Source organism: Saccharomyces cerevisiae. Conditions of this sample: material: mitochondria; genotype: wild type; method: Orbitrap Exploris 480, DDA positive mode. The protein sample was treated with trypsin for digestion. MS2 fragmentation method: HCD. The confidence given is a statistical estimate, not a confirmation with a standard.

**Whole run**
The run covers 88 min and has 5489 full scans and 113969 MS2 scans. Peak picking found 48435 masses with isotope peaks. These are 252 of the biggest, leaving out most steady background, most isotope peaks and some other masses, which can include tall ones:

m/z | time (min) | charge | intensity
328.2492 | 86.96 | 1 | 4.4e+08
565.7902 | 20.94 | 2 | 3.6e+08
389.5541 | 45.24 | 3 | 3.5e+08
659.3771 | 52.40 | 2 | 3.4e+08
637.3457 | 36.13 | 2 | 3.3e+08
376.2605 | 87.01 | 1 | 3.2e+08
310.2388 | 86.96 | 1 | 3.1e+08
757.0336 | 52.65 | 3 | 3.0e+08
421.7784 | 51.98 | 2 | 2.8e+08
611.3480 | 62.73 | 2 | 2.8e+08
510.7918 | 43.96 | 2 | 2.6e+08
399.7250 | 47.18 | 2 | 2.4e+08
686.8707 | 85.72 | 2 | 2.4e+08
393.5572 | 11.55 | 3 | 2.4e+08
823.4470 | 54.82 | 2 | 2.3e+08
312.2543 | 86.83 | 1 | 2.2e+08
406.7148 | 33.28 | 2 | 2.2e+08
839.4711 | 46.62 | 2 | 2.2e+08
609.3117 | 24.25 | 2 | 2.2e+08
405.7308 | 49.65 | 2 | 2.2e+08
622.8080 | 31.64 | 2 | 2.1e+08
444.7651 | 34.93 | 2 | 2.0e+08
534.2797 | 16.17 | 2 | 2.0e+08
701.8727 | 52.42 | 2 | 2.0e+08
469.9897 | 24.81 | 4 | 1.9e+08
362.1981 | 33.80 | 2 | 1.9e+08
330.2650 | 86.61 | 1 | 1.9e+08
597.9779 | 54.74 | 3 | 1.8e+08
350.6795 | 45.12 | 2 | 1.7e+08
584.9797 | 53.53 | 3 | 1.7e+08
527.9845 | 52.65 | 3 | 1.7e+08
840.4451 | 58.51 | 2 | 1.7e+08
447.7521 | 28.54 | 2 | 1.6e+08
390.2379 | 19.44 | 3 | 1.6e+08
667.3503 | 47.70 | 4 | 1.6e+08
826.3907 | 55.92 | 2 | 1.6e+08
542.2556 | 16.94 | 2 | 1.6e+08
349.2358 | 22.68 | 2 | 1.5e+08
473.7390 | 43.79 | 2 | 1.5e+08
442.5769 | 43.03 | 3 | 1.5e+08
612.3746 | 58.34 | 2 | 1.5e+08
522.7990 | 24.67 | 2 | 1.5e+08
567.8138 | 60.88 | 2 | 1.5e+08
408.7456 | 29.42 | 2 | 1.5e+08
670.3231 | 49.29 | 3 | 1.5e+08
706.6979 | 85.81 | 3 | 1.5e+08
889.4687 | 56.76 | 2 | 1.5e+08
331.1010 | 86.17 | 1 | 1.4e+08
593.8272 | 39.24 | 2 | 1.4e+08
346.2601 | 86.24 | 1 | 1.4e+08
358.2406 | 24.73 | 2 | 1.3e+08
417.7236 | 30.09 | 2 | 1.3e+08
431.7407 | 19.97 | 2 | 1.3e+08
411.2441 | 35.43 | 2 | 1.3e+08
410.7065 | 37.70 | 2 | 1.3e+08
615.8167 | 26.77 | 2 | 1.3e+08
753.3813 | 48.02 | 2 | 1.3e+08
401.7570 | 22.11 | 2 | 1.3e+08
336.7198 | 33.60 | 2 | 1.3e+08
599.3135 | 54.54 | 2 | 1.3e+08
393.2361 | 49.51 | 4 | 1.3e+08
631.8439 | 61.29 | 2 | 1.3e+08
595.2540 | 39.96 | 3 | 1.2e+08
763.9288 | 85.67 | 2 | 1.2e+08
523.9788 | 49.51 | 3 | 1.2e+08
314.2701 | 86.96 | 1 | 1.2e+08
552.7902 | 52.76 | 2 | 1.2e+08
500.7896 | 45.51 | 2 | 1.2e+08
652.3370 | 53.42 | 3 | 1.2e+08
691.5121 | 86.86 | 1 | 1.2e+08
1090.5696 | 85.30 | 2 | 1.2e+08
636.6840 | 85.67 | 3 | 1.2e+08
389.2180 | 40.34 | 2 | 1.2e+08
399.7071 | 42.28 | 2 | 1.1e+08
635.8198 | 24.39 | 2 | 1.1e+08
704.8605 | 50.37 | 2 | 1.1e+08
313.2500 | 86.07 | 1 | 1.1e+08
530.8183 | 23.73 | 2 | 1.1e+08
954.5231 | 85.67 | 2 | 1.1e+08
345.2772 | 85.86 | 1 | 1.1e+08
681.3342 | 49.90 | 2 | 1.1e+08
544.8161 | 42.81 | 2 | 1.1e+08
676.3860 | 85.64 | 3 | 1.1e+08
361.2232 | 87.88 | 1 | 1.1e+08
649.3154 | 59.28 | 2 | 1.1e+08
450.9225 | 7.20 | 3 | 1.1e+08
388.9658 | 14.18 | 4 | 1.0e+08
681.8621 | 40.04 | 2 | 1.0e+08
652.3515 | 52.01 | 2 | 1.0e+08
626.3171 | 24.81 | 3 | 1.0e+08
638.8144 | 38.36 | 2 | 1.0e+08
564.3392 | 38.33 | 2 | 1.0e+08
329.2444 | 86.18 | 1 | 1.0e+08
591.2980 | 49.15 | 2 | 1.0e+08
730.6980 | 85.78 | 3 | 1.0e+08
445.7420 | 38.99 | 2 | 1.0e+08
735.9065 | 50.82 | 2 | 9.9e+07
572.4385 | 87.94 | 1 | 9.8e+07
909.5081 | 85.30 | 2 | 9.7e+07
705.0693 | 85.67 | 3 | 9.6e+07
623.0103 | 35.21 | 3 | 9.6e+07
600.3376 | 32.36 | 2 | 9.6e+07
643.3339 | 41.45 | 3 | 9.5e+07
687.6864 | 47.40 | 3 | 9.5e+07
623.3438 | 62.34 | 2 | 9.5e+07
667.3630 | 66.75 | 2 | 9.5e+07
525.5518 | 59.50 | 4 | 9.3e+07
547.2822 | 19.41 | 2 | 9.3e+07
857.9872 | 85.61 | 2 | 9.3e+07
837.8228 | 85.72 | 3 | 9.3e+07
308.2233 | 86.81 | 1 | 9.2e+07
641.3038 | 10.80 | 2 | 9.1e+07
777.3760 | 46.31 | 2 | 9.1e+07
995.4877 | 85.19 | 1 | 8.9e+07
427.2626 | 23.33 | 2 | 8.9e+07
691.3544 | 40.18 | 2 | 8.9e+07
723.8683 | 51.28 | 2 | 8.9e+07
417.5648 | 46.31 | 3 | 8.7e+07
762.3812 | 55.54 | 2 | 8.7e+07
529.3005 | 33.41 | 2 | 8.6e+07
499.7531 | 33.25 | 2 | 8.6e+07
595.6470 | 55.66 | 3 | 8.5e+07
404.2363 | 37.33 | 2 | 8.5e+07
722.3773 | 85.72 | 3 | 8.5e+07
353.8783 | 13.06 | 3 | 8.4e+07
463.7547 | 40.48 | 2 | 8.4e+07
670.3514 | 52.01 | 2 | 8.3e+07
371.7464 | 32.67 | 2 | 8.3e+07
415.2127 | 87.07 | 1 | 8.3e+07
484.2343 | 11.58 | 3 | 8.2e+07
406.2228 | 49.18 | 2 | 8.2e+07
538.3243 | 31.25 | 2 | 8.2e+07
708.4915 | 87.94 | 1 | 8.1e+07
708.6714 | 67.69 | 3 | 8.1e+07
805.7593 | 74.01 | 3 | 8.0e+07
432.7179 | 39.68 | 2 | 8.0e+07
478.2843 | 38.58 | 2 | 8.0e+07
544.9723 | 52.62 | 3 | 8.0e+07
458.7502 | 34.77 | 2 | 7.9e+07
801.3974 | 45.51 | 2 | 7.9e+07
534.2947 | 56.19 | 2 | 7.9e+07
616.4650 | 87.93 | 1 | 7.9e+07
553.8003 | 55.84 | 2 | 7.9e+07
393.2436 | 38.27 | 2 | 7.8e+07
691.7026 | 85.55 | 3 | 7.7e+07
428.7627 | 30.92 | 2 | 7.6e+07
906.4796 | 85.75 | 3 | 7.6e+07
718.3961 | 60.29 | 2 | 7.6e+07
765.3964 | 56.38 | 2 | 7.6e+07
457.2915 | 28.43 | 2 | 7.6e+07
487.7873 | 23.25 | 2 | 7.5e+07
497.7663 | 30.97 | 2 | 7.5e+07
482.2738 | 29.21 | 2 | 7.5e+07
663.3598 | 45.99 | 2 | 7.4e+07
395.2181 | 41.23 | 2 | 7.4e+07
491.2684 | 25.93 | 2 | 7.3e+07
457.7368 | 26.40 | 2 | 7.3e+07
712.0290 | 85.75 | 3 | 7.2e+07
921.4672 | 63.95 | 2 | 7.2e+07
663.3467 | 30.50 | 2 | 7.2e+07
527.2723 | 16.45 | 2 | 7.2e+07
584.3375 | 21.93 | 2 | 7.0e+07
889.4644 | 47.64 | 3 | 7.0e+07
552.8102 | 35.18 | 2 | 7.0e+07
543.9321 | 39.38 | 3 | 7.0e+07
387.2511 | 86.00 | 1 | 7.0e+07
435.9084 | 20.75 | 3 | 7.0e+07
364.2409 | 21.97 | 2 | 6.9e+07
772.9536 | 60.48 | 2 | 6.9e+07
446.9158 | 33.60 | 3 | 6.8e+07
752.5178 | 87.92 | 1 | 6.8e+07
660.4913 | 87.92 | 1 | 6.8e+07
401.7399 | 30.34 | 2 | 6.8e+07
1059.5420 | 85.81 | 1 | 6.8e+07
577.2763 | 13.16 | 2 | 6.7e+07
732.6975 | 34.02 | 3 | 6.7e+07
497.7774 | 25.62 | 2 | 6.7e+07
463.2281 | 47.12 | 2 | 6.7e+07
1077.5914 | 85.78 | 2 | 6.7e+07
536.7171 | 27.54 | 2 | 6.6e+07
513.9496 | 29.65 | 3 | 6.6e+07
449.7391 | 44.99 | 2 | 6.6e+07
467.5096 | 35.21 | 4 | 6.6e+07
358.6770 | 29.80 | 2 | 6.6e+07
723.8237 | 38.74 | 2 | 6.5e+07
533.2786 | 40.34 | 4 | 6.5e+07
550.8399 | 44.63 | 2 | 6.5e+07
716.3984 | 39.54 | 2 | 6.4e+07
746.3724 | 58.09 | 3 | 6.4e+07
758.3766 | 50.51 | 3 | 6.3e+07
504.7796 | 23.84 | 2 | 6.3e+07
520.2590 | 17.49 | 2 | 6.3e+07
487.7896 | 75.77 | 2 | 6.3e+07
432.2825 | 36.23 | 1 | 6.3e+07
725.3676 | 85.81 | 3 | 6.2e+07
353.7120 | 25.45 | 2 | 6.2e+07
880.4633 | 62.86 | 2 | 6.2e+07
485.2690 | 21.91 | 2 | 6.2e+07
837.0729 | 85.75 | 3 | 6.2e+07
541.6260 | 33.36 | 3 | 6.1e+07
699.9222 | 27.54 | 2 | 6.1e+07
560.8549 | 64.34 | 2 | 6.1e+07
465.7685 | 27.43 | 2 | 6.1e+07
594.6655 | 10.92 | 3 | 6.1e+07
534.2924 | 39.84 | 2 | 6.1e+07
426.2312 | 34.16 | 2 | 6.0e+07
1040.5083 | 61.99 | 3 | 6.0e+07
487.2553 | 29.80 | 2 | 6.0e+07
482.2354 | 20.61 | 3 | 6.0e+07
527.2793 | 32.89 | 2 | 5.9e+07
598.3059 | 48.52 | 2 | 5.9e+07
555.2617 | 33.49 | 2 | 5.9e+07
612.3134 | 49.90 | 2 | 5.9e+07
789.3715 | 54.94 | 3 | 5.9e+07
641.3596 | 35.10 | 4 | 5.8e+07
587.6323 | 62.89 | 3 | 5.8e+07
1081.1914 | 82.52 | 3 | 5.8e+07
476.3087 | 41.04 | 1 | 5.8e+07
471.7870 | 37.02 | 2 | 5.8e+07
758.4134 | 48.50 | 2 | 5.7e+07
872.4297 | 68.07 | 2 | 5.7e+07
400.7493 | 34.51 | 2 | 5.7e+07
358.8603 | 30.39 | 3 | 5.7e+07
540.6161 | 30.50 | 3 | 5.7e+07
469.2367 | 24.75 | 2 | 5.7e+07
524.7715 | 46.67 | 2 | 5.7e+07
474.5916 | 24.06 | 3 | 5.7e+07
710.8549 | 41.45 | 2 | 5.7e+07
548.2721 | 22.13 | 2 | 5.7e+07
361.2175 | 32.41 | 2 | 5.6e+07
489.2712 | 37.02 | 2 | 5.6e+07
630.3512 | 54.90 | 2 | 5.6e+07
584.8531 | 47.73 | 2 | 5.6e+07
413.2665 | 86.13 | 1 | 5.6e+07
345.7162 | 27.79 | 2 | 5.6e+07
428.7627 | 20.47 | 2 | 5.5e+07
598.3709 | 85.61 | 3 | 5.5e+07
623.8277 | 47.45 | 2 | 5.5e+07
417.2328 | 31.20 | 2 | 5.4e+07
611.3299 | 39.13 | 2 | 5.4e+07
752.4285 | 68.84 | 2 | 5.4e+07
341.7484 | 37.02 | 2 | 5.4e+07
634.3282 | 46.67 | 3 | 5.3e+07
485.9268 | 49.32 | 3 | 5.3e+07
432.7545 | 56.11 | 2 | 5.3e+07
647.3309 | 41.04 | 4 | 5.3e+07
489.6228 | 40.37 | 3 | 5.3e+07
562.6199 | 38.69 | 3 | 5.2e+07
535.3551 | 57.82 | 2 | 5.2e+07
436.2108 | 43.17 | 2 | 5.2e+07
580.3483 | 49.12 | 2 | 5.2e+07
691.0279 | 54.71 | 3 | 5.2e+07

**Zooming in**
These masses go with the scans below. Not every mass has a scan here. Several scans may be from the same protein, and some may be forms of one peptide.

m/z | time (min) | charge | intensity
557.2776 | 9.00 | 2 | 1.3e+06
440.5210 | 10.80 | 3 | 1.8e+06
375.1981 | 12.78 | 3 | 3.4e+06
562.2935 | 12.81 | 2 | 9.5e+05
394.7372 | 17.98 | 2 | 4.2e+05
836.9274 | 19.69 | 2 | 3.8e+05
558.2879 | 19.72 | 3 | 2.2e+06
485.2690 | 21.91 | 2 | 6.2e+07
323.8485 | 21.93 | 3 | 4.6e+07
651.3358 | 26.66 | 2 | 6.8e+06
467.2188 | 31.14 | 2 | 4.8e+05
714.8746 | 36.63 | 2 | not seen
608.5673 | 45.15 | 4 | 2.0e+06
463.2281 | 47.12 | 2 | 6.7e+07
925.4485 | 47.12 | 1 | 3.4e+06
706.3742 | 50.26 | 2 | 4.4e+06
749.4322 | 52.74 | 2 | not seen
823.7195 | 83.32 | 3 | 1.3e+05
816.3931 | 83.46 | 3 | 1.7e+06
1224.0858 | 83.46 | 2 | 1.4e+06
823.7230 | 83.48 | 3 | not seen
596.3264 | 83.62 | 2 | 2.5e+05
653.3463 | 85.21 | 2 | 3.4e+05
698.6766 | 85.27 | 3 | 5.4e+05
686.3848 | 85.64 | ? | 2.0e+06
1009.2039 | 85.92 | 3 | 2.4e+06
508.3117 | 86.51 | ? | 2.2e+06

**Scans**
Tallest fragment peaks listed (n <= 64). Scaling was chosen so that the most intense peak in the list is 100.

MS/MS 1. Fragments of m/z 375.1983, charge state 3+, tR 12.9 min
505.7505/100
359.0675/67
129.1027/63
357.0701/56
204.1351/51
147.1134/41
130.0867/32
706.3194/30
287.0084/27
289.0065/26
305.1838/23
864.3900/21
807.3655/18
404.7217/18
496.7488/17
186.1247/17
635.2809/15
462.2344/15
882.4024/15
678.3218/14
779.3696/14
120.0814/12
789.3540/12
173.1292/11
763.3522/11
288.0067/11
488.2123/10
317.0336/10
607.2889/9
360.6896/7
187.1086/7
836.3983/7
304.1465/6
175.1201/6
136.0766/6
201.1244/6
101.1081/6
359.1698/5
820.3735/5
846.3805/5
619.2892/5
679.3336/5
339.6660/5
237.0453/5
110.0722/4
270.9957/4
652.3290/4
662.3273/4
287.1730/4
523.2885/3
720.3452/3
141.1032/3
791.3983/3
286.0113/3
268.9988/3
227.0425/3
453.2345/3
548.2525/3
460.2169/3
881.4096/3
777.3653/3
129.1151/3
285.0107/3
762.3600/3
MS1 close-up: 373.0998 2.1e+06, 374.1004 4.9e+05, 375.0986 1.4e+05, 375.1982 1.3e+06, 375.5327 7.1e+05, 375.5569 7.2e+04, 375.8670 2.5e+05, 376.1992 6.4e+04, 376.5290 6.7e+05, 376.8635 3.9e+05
Annotation: 147.1134 [y1+], 204.1351 [y2+], 305.1838 [y3+], 523.2885 [y5+], 652.3290 [y6+], 404.7217 [y7++], 462.2344 [y8++], 505.7505 [y9++], 201.1244 [b2+], 129.1027 [y1-H2O+], 130.0867 [y1-NH3+], 186.1247 [y2-H2O+], 187.1086 [y2-NH3+], 287.1730 [y3-H2O+], 496.7488 [y9-H2O++], 173.1292 [a2+], 359.1698 [int. SDR], 488.2123 [int. SDRE], 548.2525 [int. DREF], 101.1081 [immonium K], 120.0814 [immonium F], 129.1151 [immonium R]
ID: LSDREFATGK
Assignment confidence: 99%

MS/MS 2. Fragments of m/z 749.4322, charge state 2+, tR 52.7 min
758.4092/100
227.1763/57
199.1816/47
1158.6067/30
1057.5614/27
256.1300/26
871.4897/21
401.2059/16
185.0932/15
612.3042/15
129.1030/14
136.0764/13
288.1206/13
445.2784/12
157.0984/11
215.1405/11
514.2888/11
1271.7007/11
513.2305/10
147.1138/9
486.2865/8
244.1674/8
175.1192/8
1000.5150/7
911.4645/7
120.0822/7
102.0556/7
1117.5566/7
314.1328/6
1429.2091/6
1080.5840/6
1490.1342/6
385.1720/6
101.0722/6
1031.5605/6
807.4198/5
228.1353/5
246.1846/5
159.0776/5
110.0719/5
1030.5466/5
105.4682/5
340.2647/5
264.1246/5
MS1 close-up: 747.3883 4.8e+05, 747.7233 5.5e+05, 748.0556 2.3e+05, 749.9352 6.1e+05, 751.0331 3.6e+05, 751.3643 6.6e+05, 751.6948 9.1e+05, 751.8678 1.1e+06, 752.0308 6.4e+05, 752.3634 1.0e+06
Annotation: 147.1138 [y1+], 246.1846 [y2+], 445.2784 [y4+], 758.4092 [y7+], 871.4897 [y8+], 1057.5614 [y10+], 1158.6067 [y11+], 1271.7007 [y12+], 227.1763 [b2+], 340.2647 [b3+], 129.1030 [y1-H2O+], 199.1816 [a2+], 159.0776 [int. TG], 215.1405 [int. LT], 228.1353 [int. QV], 288.1206 [int. TGE], 385.1720 [int. PTDA], 401.2059 [int. LTGE], 513.2305 [int. PTDAQ], 612.3042 [int. PTDAQV], 101.0722 [immonium Q], 102.0556 [immonium E]
ID: LLLTGEIPTDAQVK
Assignment confidence: 99%

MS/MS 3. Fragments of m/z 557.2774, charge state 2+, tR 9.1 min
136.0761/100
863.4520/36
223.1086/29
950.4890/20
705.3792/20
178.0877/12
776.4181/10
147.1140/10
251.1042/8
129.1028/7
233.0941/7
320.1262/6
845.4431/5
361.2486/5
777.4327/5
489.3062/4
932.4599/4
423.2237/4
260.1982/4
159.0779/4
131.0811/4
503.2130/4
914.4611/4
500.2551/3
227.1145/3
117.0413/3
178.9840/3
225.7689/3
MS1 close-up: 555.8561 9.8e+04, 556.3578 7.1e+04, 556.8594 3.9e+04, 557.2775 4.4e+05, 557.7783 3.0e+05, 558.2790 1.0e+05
Annotation: 147.1140 [y1+], 260.1982 [y2+], 361.2486 [y3+], 489.3062 [y4+], 705.3792 [y6+], 776.4181 [y7+], 863.4520 [y8+], 950.4890 [y9+], 251.1042 [b2+], 129.1028 [y1-H2O+], 845.4431 [y8-H2O+], 423.2237 [y8-H2O++], 233.0941 [b2-H2O+], 320.1262 [b3-H2O+], 223.1086 [a2+], 131.0811 [int. SA-CO], 159.0779 [int. SA], 136.0761 [immonium Y]
ID: YSSASEQTLK
Assignment confidence: 99%

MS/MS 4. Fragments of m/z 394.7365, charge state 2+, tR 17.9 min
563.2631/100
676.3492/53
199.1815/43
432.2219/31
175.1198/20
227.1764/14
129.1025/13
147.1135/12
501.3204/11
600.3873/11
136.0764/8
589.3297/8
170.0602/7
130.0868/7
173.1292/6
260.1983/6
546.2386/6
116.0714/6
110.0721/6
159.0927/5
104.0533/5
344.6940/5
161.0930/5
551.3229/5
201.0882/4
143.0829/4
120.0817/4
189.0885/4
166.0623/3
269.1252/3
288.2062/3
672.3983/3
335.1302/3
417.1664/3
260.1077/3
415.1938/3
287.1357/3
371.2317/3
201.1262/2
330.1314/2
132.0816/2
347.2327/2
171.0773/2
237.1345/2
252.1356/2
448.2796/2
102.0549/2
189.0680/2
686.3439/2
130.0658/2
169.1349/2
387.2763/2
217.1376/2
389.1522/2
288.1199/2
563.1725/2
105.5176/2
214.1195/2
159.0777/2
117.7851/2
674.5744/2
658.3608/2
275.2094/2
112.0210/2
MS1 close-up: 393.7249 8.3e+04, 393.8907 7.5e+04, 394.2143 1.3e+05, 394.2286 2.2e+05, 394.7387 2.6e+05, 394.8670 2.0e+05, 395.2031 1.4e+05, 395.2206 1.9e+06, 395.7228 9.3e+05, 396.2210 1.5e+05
Annotation: 175.1198 [y1+], 288.2062 [y2+], 387.2763 [y3+], 501.3204 [y4+], 600.3873 [y5+], 189.0885 [b2+], 171.0773 [b2-H2O+], 161.0930 [a2+]
ID: STVNVLR
Assignment confidence: 90%

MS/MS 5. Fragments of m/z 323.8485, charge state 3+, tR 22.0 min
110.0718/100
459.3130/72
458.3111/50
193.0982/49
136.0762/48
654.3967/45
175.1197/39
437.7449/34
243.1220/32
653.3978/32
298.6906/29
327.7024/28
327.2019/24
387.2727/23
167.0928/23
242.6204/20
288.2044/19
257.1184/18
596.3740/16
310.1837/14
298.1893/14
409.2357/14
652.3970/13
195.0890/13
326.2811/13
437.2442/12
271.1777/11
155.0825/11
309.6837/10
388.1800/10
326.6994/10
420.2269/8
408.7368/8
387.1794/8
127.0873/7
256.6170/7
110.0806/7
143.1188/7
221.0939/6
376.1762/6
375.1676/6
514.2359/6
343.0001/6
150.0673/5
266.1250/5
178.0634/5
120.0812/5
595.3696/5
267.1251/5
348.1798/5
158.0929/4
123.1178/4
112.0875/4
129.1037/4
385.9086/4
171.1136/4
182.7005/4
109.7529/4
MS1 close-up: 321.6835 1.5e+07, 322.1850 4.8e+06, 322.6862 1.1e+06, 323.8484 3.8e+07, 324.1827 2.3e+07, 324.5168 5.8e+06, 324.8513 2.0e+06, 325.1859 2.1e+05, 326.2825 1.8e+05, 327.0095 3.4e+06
Annotation: 175.1197 [y1+], 288.2044 [y2+], 387.2727 [y3+], 458.3111 [y4+], 595.3696 [y5+], 298.1893 [y5++], 652.3970 [y6+], 326.6994 [y6++], 155.0825 [b2+], 375.1676 [b4+], 256.6170 [b5++], 158.0929 [y1-NH3+], 271.1777 [y2-NH3+], 127.0873 [a2+], 266.1250 [int. GHA], 110.0718 [immonium H], 112.0875 [immonium R-NH3], 136.0762 [immonium Y]
ID: PGYGHAVLR
Assignment confidence: 99%

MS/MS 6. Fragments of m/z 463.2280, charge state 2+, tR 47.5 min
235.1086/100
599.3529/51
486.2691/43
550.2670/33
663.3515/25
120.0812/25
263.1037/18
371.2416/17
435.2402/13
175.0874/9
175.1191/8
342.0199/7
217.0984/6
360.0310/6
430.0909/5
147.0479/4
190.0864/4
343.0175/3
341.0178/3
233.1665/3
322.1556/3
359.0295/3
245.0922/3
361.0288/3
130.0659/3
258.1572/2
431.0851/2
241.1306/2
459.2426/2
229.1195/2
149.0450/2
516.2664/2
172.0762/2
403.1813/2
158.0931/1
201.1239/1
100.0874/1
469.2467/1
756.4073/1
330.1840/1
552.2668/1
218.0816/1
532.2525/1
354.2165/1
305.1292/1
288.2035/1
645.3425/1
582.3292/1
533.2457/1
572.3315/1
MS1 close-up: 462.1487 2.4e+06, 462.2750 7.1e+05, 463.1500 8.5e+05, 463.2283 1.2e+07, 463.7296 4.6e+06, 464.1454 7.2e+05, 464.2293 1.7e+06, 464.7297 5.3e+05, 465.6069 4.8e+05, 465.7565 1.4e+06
Annotation: 175.1191 [y1+], 322.1556 [y2+], 435.2402 [y3+], 550.2670 [y4+], 663.3515 [y5+], 263.1037 [b2+], 158.0931 [y1-NH3+], 258.1572 [y2-CH4SO+], 305.1292 [y2-NH3+], 371.2416 [y3-CH4SO+], 486.2691 [y4-CH4SO+], 532.2525 [y4-H2O+], 533.2457 [y4-NH3+], 599.3529 [y5-CH4SO+], 645.3425 [y5-H2O+], 245.0922 [b2-H2O+], 235.1086 [a2+], 201.1239 [int. ID-CO], 229.1195 [int. ID], 120.0812 [immonium F]
ID: DFIDLM(ox)R
Assignment confidence: 99%

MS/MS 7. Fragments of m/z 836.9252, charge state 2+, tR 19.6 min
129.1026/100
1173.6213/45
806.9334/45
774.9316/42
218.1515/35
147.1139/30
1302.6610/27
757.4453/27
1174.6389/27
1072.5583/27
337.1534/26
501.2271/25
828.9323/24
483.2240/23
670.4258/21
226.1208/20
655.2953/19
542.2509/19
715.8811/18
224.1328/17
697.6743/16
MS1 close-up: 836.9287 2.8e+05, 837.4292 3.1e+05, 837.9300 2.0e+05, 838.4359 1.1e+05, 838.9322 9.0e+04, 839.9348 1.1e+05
Annotation: 147.1139 [y1+], 218.1515 [y2+], 670.4258 [y6+], 757.4453 [y7+], 1072.5583 [y10+], 1173.6213 [y11+], 1302.6610 [y12+], 715.8811 [y13++], 129.1026 [y1-H2O+], 483.2240 [b4-NH3+], 655.2953 [b6-NH3+]
ID: QNKETAQ(deam)DSPELLAK
Assignment confidence: 95%

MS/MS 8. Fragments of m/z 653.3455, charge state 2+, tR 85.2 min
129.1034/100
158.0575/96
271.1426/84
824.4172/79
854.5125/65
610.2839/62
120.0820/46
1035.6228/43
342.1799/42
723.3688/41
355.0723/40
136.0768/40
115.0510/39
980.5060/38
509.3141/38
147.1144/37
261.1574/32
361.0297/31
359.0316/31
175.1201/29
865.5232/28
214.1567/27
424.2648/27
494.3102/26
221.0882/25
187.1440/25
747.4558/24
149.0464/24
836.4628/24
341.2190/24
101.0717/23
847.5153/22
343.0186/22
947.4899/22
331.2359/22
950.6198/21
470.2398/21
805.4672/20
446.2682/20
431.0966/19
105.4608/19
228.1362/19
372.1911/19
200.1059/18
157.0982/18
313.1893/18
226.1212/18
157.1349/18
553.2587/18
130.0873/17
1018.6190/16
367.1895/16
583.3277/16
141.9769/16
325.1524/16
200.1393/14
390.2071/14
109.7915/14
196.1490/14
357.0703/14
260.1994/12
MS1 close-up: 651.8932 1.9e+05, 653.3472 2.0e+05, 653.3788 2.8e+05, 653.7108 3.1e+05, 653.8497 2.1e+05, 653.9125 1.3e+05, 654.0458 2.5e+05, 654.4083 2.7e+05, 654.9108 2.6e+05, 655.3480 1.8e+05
Annotation: 147.1144 [y1+], 261.1574 [y2+], 390.2071 [y3+], 553.2587 [y4+], 610.2839 [y5+], 723.3688 [y6+], 836.4628 [y7+], 158.0575 [b1+], 271.1426 [b2+], 342.1799 [b3+], 470.2398 [b4+], 583.3277 [b5+], 129.1034 [y1-H2O+], 130.0873 [y1-NH3+], 372.1911 [y3-H2O+], 947.4899 [y8-NH3+], 325.1524 [b3-NH3+], 313.1893 [int. LAQ], 101.0717 [immonium Q], 136.0768 [immonium Y]
ID: (carb)-NLAQLLGYENK
Assignment confidence: 90%

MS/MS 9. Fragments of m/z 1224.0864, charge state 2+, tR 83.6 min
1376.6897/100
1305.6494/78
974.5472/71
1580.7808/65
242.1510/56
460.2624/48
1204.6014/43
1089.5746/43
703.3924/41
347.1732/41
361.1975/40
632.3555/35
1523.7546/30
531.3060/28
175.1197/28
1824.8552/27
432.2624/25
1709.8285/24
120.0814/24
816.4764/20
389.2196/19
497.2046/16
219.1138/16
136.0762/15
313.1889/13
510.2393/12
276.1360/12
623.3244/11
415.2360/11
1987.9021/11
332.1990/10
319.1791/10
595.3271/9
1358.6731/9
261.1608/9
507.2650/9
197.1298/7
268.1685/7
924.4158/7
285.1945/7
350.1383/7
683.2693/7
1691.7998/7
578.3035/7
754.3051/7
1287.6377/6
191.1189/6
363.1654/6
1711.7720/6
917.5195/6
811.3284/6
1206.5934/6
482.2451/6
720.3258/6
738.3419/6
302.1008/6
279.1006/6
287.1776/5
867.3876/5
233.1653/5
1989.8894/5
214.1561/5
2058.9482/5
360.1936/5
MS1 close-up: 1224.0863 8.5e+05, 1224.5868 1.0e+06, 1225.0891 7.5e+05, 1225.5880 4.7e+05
Annotation: 175.1197 [y1+], 361.1975 [y2+], 531.3060 [y4+], 632.3555 [y5+], 703.3924 [y6+], 816.4764 [y7+], 917.5195 [y8+], 974.5472 [y9+], 1089.5746 [y10+], 1204.6014 [y11+], 1305.6494 [y12+], 1376.6897 [y13+], 1523.7546 [y14+], 1580.7808 [y15+], 1709.8285 [y16+], 1824.8552 [y17+], 2058.9482 [y19+], 242.1510 [b3+], 389.2196 [b4+], 460.2624 [b5+], 623.3244 [b6+], 738.3419 [b7+], 867.3876 [b8+], 924.4158 [b9+], 1987.9021 [b20+], 1287.6377 [y12-H2O+], 1358.6731 [y13-H2O+], 1691.7998 [y16-H2O+], 214.1561 [a3+], 432.2624 [a5+], 595.3271 [a6+], 191.1189 [int. FA-CO], 219.1138 [int. FA], 233.1653 [int. IF-CO], 261.1608 [int. IF], 276.1360 [int. GFA], 279.1006 [int. YD], 302.1008 [int. DEG], 332.1990 [int. AIF], 350.1383 [int. AYD], 497.2046 [int. FAYD], 120.0814 [immonium F], 136.0762 [immonium Y]
ID: GAIFAYDEGFATDDGTLATAVWR
Assignment confidence: 99%

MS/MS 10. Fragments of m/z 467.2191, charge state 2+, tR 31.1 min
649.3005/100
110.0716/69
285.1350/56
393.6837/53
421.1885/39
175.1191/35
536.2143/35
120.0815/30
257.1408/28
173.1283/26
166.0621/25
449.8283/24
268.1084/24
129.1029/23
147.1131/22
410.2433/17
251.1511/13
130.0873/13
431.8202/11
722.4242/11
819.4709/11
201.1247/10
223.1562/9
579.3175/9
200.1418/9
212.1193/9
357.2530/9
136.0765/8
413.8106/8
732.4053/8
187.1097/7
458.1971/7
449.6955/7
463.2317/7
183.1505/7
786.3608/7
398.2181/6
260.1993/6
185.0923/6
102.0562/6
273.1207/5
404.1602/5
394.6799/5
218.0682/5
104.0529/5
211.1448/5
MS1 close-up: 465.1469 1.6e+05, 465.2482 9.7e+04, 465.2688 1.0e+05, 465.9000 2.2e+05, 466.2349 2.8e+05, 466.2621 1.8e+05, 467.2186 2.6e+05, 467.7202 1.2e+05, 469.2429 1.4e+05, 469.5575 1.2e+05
Annotation: 175.1191 [y1+], 421.1885 [y3+], 536.2143 [y4+], 649.3005 [y5+], 786.3608 [y6+], 393.6837 [y6++], 285.1350 [b2+], 398.2181 [b3+], 273.1207 [y2-NH3+], 404.1602 [y3-NH3+], 257.1408 [a2+], 223.1562 [int. HL-CO], 251.1511 [int. HL], 104.0529 [immonium M], 110.0716 [immonium H], 120.0815 [immonium F]
ID: FHLDMDR
Assignment confidence: 99%

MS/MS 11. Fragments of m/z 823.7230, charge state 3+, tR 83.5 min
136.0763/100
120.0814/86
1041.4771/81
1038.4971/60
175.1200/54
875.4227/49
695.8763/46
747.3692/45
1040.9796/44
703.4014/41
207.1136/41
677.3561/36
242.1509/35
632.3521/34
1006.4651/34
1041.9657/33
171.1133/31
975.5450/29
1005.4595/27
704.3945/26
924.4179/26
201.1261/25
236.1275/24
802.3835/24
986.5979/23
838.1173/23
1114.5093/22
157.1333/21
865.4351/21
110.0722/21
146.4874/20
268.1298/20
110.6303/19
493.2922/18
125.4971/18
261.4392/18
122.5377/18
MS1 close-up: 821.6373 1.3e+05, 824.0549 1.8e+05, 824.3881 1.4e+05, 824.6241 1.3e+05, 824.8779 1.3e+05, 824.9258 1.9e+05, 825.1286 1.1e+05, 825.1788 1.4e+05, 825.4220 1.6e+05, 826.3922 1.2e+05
Annotation: 175.1200 [y1+], 632.3521 [y5+], 703.4014 [y6+], 1005.4595 [y18++], 1040.9796 [y19++], 1114.5093 [y20++], 242.1509 [b3+], 924.4179 [b9+], 120.0814 [immonium F], 136.0763 [immonium Y], 1041.4771 [y19++ M+1]
ID: GAIFAYDEGFATDDGTLATAVWR + a sodium ion in place of a proton (+21.982 Da) (site open)
Assignment confidence: 40%

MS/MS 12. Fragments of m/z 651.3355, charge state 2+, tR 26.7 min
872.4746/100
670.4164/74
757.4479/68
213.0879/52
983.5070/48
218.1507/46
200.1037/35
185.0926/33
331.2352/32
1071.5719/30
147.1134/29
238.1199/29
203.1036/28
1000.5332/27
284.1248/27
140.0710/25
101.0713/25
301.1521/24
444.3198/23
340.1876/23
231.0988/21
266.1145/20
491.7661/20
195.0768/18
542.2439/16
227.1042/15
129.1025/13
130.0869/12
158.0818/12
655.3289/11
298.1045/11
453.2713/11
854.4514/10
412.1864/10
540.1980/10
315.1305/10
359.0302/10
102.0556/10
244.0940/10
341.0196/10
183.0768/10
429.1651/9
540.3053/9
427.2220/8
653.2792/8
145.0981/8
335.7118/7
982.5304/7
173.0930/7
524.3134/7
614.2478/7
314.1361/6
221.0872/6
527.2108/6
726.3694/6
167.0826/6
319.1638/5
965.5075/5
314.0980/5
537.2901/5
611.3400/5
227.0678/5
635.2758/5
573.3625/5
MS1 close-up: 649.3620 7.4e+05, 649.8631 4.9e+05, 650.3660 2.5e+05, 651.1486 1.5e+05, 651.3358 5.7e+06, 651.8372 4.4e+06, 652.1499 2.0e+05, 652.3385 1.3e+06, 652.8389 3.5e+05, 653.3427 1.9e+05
Relative to scan 7, this peptide measures about 371.18 Da lighter. Shared peaks include that scan's y1+, y2+, y6+ and y7+.
Annotation: 147.1134 [y1+], 218.1507 [y2+], 331.2352 [y3+], 444.3198 [y4+], 573.3625 [y5+], 670.4164 [y6+], 335.7118 [y6++], 757.4479 [y7+], 872.4746 [y8+], 1000.5332 [y9+], 1071.5719 [y10+], 231.0988 [b2+], 129.1025 [y1-H2O+], 130.0869 [y1-NH3+], 982.5304 [y9-H2O+], 983.5070 [y9-NH3+], 491.7661 [y9-H2O++], 213.0879 [b2-H2O+], 284.1248 [b3-H2O+], 412.1864 [b4-H2O+], 527.2108 [b5-H2O+], 614.2478 [b6-H2O+], 102.0556 [a1+], 203.1036 [a2+], 145.0981 [int. TA-CO], 167.0826 [int. SP-H2O], 173.0930 [int. TA], 185.0926 [int. SP], 200.1037 [int. AQ], 227.1042 [int. PE], 244.0940 [int. QD], 301.1521 [int. TAQ], 314.1361 [int. SPE], 315.1305 [int. AQD], 340.1876 [int. PEL], 427.2220 [int. SPEL], 429.1651 [int. DSPE], 453.2713 [int. PELL], 524.3134 [int. PELLA], 101.0713 [immonium Q]
ID: ETAQDSPELLAK
Assignment confidence: 99%

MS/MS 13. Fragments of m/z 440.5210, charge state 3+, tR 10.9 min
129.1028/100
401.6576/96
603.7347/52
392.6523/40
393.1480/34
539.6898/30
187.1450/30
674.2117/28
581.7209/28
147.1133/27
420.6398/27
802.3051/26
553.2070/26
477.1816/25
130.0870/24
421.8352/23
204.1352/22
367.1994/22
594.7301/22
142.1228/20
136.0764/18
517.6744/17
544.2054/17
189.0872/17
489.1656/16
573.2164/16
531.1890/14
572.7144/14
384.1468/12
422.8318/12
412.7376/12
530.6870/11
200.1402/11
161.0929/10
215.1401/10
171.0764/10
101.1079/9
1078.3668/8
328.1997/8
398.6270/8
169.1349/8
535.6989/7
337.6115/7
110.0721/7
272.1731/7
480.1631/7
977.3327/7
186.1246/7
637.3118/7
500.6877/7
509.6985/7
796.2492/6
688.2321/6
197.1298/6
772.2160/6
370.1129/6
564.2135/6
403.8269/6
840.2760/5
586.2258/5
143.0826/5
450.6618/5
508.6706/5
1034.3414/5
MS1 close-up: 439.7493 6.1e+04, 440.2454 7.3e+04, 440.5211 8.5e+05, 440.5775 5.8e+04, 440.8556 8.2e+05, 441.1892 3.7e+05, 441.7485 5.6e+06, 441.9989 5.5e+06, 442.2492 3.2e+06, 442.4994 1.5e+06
Annotation: no ion series assigned
ID: unidentified

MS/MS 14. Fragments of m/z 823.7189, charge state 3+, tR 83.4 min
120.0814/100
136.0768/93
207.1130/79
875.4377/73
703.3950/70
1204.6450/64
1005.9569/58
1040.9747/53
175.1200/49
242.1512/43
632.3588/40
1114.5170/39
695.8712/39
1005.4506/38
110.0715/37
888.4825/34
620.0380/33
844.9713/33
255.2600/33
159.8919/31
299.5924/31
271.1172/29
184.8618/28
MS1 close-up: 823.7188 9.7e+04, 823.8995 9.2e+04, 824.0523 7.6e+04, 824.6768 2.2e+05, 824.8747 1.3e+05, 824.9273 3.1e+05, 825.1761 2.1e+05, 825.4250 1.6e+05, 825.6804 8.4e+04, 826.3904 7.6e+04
Annotation: 175.1200 [y1+], 632.3588 [y5+], 703.3950 [y6+], 1005.4506 [y18++], 1040.9747 [y19++], 1114.5170 [y20++], 242.1512 [b3+], 120.0814 [immonium F], 136.0768 [immonium Y], 1005.9569 [y18++ M+1]
ID: GAIFAYDEGFATDDGTLATAVWR, carrying a sodium ion in place of a proton (+21.982 Da) at an undetermined site
Assignment confidence: 40%

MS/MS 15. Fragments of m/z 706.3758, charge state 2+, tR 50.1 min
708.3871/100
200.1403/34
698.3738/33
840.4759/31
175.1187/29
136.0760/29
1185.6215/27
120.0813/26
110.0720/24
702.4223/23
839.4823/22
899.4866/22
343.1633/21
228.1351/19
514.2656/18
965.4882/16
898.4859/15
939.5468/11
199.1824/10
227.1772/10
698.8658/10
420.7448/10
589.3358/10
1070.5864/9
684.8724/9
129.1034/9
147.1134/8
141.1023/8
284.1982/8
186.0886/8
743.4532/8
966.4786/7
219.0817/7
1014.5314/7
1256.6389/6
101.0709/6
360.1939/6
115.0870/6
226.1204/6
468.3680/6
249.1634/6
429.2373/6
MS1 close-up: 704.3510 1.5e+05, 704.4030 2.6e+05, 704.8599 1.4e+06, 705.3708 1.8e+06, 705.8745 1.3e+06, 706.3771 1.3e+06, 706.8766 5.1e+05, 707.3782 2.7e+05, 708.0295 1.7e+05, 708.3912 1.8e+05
Annotation: 175.1187 [y1+], 589.3358 [y5+], 702.4223 [y6+], 839.4823 [y7+], 228.1351 [b2+], 343.1633 [b3+], 200.1403 [a2+], 429.2373 [int. LESV], 110.0720 [immonium H]
ID: NIDMVHLESVVR
Assignment confidence: 99%

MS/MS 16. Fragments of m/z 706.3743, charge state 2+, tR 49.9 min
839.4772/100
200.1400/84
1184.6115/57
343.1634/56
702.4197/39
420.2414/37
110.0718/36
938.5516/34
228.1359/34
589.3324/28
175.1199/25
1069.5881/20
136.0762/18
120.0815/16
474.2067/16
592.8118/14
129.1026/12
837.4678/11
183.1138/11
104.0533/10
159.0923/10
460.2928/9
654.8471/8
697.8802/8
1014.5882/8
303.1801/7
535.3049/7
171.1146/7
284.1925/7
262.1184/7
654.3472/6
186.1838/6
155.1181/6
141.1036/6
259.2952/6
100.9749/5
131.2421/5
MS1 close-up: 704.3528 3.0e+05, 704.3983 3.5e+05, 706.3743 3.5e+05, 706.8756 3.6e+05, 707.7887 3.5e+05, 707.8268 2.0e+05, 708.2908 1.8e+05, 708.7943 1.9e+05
The same precursor as scan 15 and at about the same time. Recurring here: scan 15's b2+, b3+, y1+, y5+, y6+ and y7+.
Annotation: 175.1199 [y1+], 460.2928 [y4+], 589.3324 [y5+], 702.4197 [y6+], 839.4772 [y7+], 420.2414 [y7++], 938.5516 [y8+], 1069.5881 [y9+], 535.3049 [y9++], 1184.6115 [y10+], 592.8118 [y10++], 228.1359 [b2+], 343.1634 [b3+], 474.2067 [b4+], 200.1400 [a2+], 104.0533 [immonium M], 110.0718 [immonium H]
ID: NIDMVHLESVVR
Assignment confidence: 99%

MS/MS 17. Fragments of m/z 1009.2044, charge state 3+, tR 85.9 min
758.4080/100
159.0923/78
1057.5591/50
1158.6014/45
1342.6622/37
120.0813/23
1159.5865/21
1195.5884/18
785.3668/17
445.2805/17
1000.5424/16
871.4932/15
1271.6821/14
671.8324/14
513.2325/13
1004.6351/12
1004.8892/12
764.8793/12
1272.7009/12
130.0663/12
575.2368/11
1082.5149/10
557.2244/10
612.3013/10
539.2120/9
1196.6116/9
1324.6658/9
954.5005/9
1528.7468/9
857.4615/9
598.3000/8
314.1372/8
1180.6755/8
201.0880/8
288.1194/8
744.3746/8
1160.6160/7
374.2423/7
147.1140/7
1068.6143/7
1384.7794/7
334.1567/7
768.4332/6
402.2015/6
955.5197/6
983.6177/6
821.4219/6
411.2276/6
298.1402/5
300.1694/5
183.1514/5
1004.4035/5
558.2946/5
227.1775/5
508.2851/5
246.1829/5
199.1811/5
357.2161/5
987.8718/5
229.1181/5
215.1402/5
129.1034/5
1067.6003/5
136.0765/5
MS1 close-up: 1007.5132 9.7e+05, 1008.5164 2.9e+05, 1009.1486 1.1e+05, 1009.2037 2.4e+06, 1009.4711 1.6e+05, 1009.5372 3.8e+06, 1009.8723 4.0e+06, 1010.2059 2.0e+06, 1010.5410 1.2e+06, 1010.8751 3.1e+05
Compared with scan 2, this peptide measures about 1527.74 Da heavier. Recurring here: that scan's y1+, y2+, y4+, y7+, y8+, y10+, y11+ and y12+.
Annotation: 147.1140 [y1+], 246.1829 [y2+], 374.2423 [y3+], 445.2805 [y4+], 758.4080 [y7+], 871.4932 [y8+], 1000.5424 [y9+], 1057.5591 [y10+], 1158.6014 [y11+], 1271.6821 [y12+], 1384.7794 [y13+], 201.0880 [b2+], 575.2368 [b6+], 785.3668 [b8+], 1082.5149 [b11+], 1195.5884 [b12+], 1342.6622 [b13+], 1528.7468 [b14+], 129.1034 [y1-H2O+], 357.2161 [y3-NH3+], 557.2244 [b6-H2O+], 1324.6658 [b13-H2O+], 199.1811 [int. LL-CO], 215.1402 [int. LT], 227.1775 [int. LL], 288.1194 [int. TGE], 298.1402 [int. PEA], 314.1372 [int. PTD], 334.1567 [int. FW], 411.2276 [int. LPEA], 513.2325 [int. PTDAQ], 558.2946 [int. PEALF], 612.3013 [int. PTDAQV], 744.3746 [int. PEALFW], 120.0813 [immonium F], 159.0923 [immonium W]
ID: AEGSTEPLPEALFWLLLTGEIPTDAQVK
Assignment confidence: 99%

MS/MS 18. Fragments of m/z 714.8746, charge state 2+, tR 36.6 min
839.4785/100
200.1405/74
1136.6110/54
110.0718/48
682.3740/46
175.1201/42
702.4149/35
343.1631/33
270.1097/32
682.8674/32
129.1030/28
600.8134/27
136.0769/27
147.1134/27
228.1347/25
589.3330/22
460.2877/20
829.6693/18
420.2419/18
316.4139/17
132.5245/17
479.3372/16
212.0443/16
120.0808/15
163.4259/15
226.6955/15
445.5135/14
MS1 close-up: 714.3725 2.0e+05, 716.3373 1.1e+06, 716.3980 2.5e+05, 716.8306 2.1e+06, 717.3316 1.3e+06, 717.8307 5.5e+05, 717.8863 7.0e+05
Annotation: 175.1201 [y1+], 460.2877 [y4+], 589.3330 [y5+], 702.4149 [y6+], 839.4785 [y7+], 420.2419 [y7++], 600.8134 [y10++], 228.1347 [b2+], 343.1631 [b3+], 1136.6110 [y10-CH4SO+], 200.1405 [a2+], 682.3740 [precursor-CH4SO++], 110.0718 [immonium H]
ID: NIDM(ox)VHLESVVR selected as M+1
Assignment confidence: 99%

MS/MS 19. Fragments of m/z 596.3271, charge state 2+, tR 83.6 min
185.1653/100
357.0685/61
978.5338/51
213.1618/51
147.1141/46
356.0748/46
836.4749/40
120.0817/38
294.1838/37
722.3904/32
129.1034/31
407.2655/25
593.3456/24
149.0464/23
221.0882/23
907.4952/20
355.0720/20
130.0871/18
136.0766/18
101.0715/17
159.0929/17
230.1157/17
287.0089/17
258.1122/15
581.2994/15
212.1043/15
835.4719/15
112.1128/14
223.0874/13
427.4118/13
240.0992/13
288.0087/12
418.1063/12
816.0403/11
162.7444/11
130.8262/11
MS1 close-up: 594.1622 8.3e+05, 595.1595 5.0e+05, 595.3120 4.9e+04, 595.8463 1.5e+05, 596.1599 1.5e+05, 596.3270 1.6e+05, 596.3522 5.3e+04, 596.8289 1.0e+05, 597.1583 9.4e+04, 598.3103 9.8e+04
Annotation: 147.1141 [y1+], 294.1838 [y2+], 407.2655 [y3+], 593.3456 [y4+], 722.3904 [y5+], 835.4719 [y6+], 258.1122 [b2+], 129.1034 [y1-H2O+], 130.0871 [y1-NH3+], 240.0992 [b2-H2O+], 581.2994 [b5-H2O+], 101.0715 [a1+], 230.1157 [a2+], 120.0817 [immonium F], 159.0929 [immonium W]
ID: QEVLEWLFK
Assignment confidence: 99%

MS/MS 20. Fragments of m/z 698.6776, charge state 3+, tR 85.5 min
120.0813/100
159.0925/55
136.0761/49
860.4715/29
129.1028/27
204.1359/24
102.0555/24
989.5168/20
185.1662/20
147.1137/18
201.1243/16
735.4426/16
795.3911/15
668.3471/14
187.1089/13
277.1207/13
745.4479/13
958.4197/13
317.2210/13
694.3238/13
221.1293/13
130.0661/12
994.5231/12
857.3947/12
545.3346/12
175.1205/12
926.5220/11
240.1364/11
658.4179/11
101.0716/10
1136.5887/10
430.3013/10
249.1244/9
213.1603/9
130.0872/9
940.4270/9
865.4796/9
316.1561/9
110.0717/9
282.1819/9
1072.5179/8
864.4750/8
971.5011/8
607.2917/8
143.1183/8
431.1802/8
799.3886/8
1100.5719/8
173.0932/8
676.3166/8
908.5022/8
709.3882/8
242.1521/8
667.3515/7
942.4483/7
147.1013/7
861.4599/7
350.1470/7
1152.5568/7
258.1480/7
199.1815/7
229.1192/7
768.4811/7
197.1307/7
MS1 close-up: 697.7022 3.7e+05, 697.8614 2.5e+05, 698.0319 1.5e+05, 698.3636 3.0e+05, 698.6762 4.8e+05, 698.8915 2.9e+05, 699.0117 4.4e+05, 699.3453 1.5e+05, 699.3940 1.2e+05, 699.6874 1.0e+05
Annotation: 147.1137 [y1+], 204.1359 [y2+], 317.2210 [y3+], 430.3013 [y4+], 545.3346 [y5+], 658.4179 [y6+], 745.4479 [y7+], 860.4715 [y8+], 989.5168 [y9+], 1136.5887 [y10+], 258.1480 [b2+], 607.2917 [b4+], 694.3238 [b5+], 857.3947 [b6+], 958.4197 [b7+], 129.1028 [y1-H2O+], 130.0872 [y1-NH3+], 187.1089 [y2-NH3+], 971.5011 [y9-H2O+], 240.1364 [b2-H2O+], 676.3166 [b5-H2O+], 940.4270 [b7-H2O+], 201.1243 [int. SL], 221.1293 [int. TF-CO], 229.1192 [int. LD], 249.1244 [int. TF], 277.1207 [int. FE], 431.1802 [int. DSLD], 102.0555 [immonium E], 120.0813 [immonium F], 136.0761 [immonium Y], 159.0925 [immonium W]
ID: KEYWSYTFEDSLDLLGK
Assignment confidence: 99%

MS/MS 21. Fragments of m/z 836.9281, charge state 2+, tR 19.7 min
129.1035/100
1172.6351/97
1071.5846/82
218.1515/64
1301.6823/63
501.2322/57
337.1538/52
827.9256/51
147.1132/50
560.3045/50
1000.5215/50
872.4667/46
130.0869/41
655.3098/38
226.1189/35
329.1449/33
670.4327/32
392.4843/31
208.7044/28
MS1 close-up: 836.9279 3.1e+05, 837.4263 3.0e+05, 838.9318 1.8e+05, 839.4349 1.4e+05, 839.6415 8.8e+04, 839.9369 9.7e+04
Against scan 12, the neutral mass is about 371.19 Da heavier. The peaks in common include that scan's y1+, y2+, y8+, y9+ and y10+.
Annotation: 147.1132 [y1+], 218.1515 [y2+], 872.4667 [y8+], 1000.5215 [y9+], 1071.5846 [y10+], 1172.6351 [y11+], 1301.6823 [y12+], 501.2322 [b4+], 129.1035 [y1-H2O+], 130.0869 [y1-NH3+], 655.3098 [b6-H2O+], 827.9256 [precursor-H2O++]
ID: QN(deam)KETAQDSPELLAK
Assignment confidence: 55%
Runners-up: Q(deam)NKETAQDSPELLAK (prob. 35%)

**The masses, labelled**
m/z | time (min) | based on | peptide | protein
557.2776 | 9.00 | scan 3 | YSSASEQTLK | CIT1
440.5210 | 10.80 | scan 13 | unknown | -
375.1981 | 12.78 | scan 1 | LSDREFATGK | CBP3
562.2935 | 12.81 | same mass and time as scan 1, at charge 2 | LSDREFATGK | CBP3
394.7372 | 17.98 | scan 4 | STVNVLR | TIM11
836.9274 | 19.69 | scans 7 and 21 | QNKETAQ(deam)DSPELLAK | CBP3
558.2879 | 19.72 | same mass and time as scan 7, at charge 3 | QNKETAQ(deam)DSPELLAK | CBP3
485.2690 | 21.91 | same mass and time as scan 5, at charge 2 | PGYGHAVLR | CIT1 (or a close relative)
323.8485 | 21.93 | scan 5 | PGYGHAVLR | CIT1 (or a close relative)
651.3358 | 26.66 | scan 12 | ETAQDSPELLAK | CBP3
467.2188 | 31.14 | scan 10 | FHLDMDR | CBP3
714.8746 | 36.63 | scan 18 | NIDM(ox)VHLESVVR selected as M+1 | CBP3
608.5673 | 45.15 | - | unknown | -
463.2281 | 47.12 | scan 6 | DFIDLM(ox)R | CIT1
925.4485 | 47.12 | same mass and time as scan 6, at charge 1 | DFIDLM(ox)R | CIT1
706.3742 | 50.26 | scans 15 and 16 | NIDMVHLESVVR | CBP3
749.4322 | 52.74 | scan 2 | LLLTGEIPTDAQVK | CIT1
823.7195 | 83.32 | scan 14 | GAIFAYDEGFATDDGTLATAVWR with a sodium ion in place of a proton (+21.982 Da) (unlocalised) (only a guess) | CBP3, if the peptide is right
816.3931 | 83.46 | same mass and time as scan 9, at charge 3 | GAIFAYDEGFATDDGTLATAVWR | CBP3
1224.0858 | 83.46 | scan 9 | GAIFAYDEGFATDDGTLATAVWR | CBP3
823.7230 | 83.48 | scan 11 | GAIFAYDEGFATDDGTLATAVWR and a sodium ion in place of a proton (+21.982 Da), position not fixed by the fragments (only a guess) | CBP3, if the peptide is right
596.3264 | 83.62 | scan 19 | QEVLEWLFK | CIT1
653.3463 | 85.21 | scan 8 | (carb)-NLAQLLGYENK | CIT1
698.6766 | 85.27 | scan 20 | KEYWSYTFEDSLDLLGK | CIT1
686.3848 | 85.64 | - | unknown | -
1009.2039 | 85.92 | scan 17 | AEGSTEPLPEALFWLLLTGEIPTDAQVK | CIT1
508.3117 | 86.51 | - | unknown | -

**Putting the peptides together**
- Scans 1, 7, 9, 10, 12, 15, 16, 18 and 21: 6 peptides of Protein CBP3, mitochondrial (CBP3, P21560). These scans cover residues 36-50, 103-109, 223-245, 253-264 and 276-285 of its 335 residues. Scans 11 and 14 may belong here too.
- Scans 2, 3, 5, 6, 8, 17, 19 and 20: 8 peptides of Citrate synthase, mitochondrial (CIT1, P00890). These scans cover residues 37-46, 120-147, 204-220, 250-267, 317-325 and 354-362 of its 479 residues. 1 of the peptides could also come from a close relative.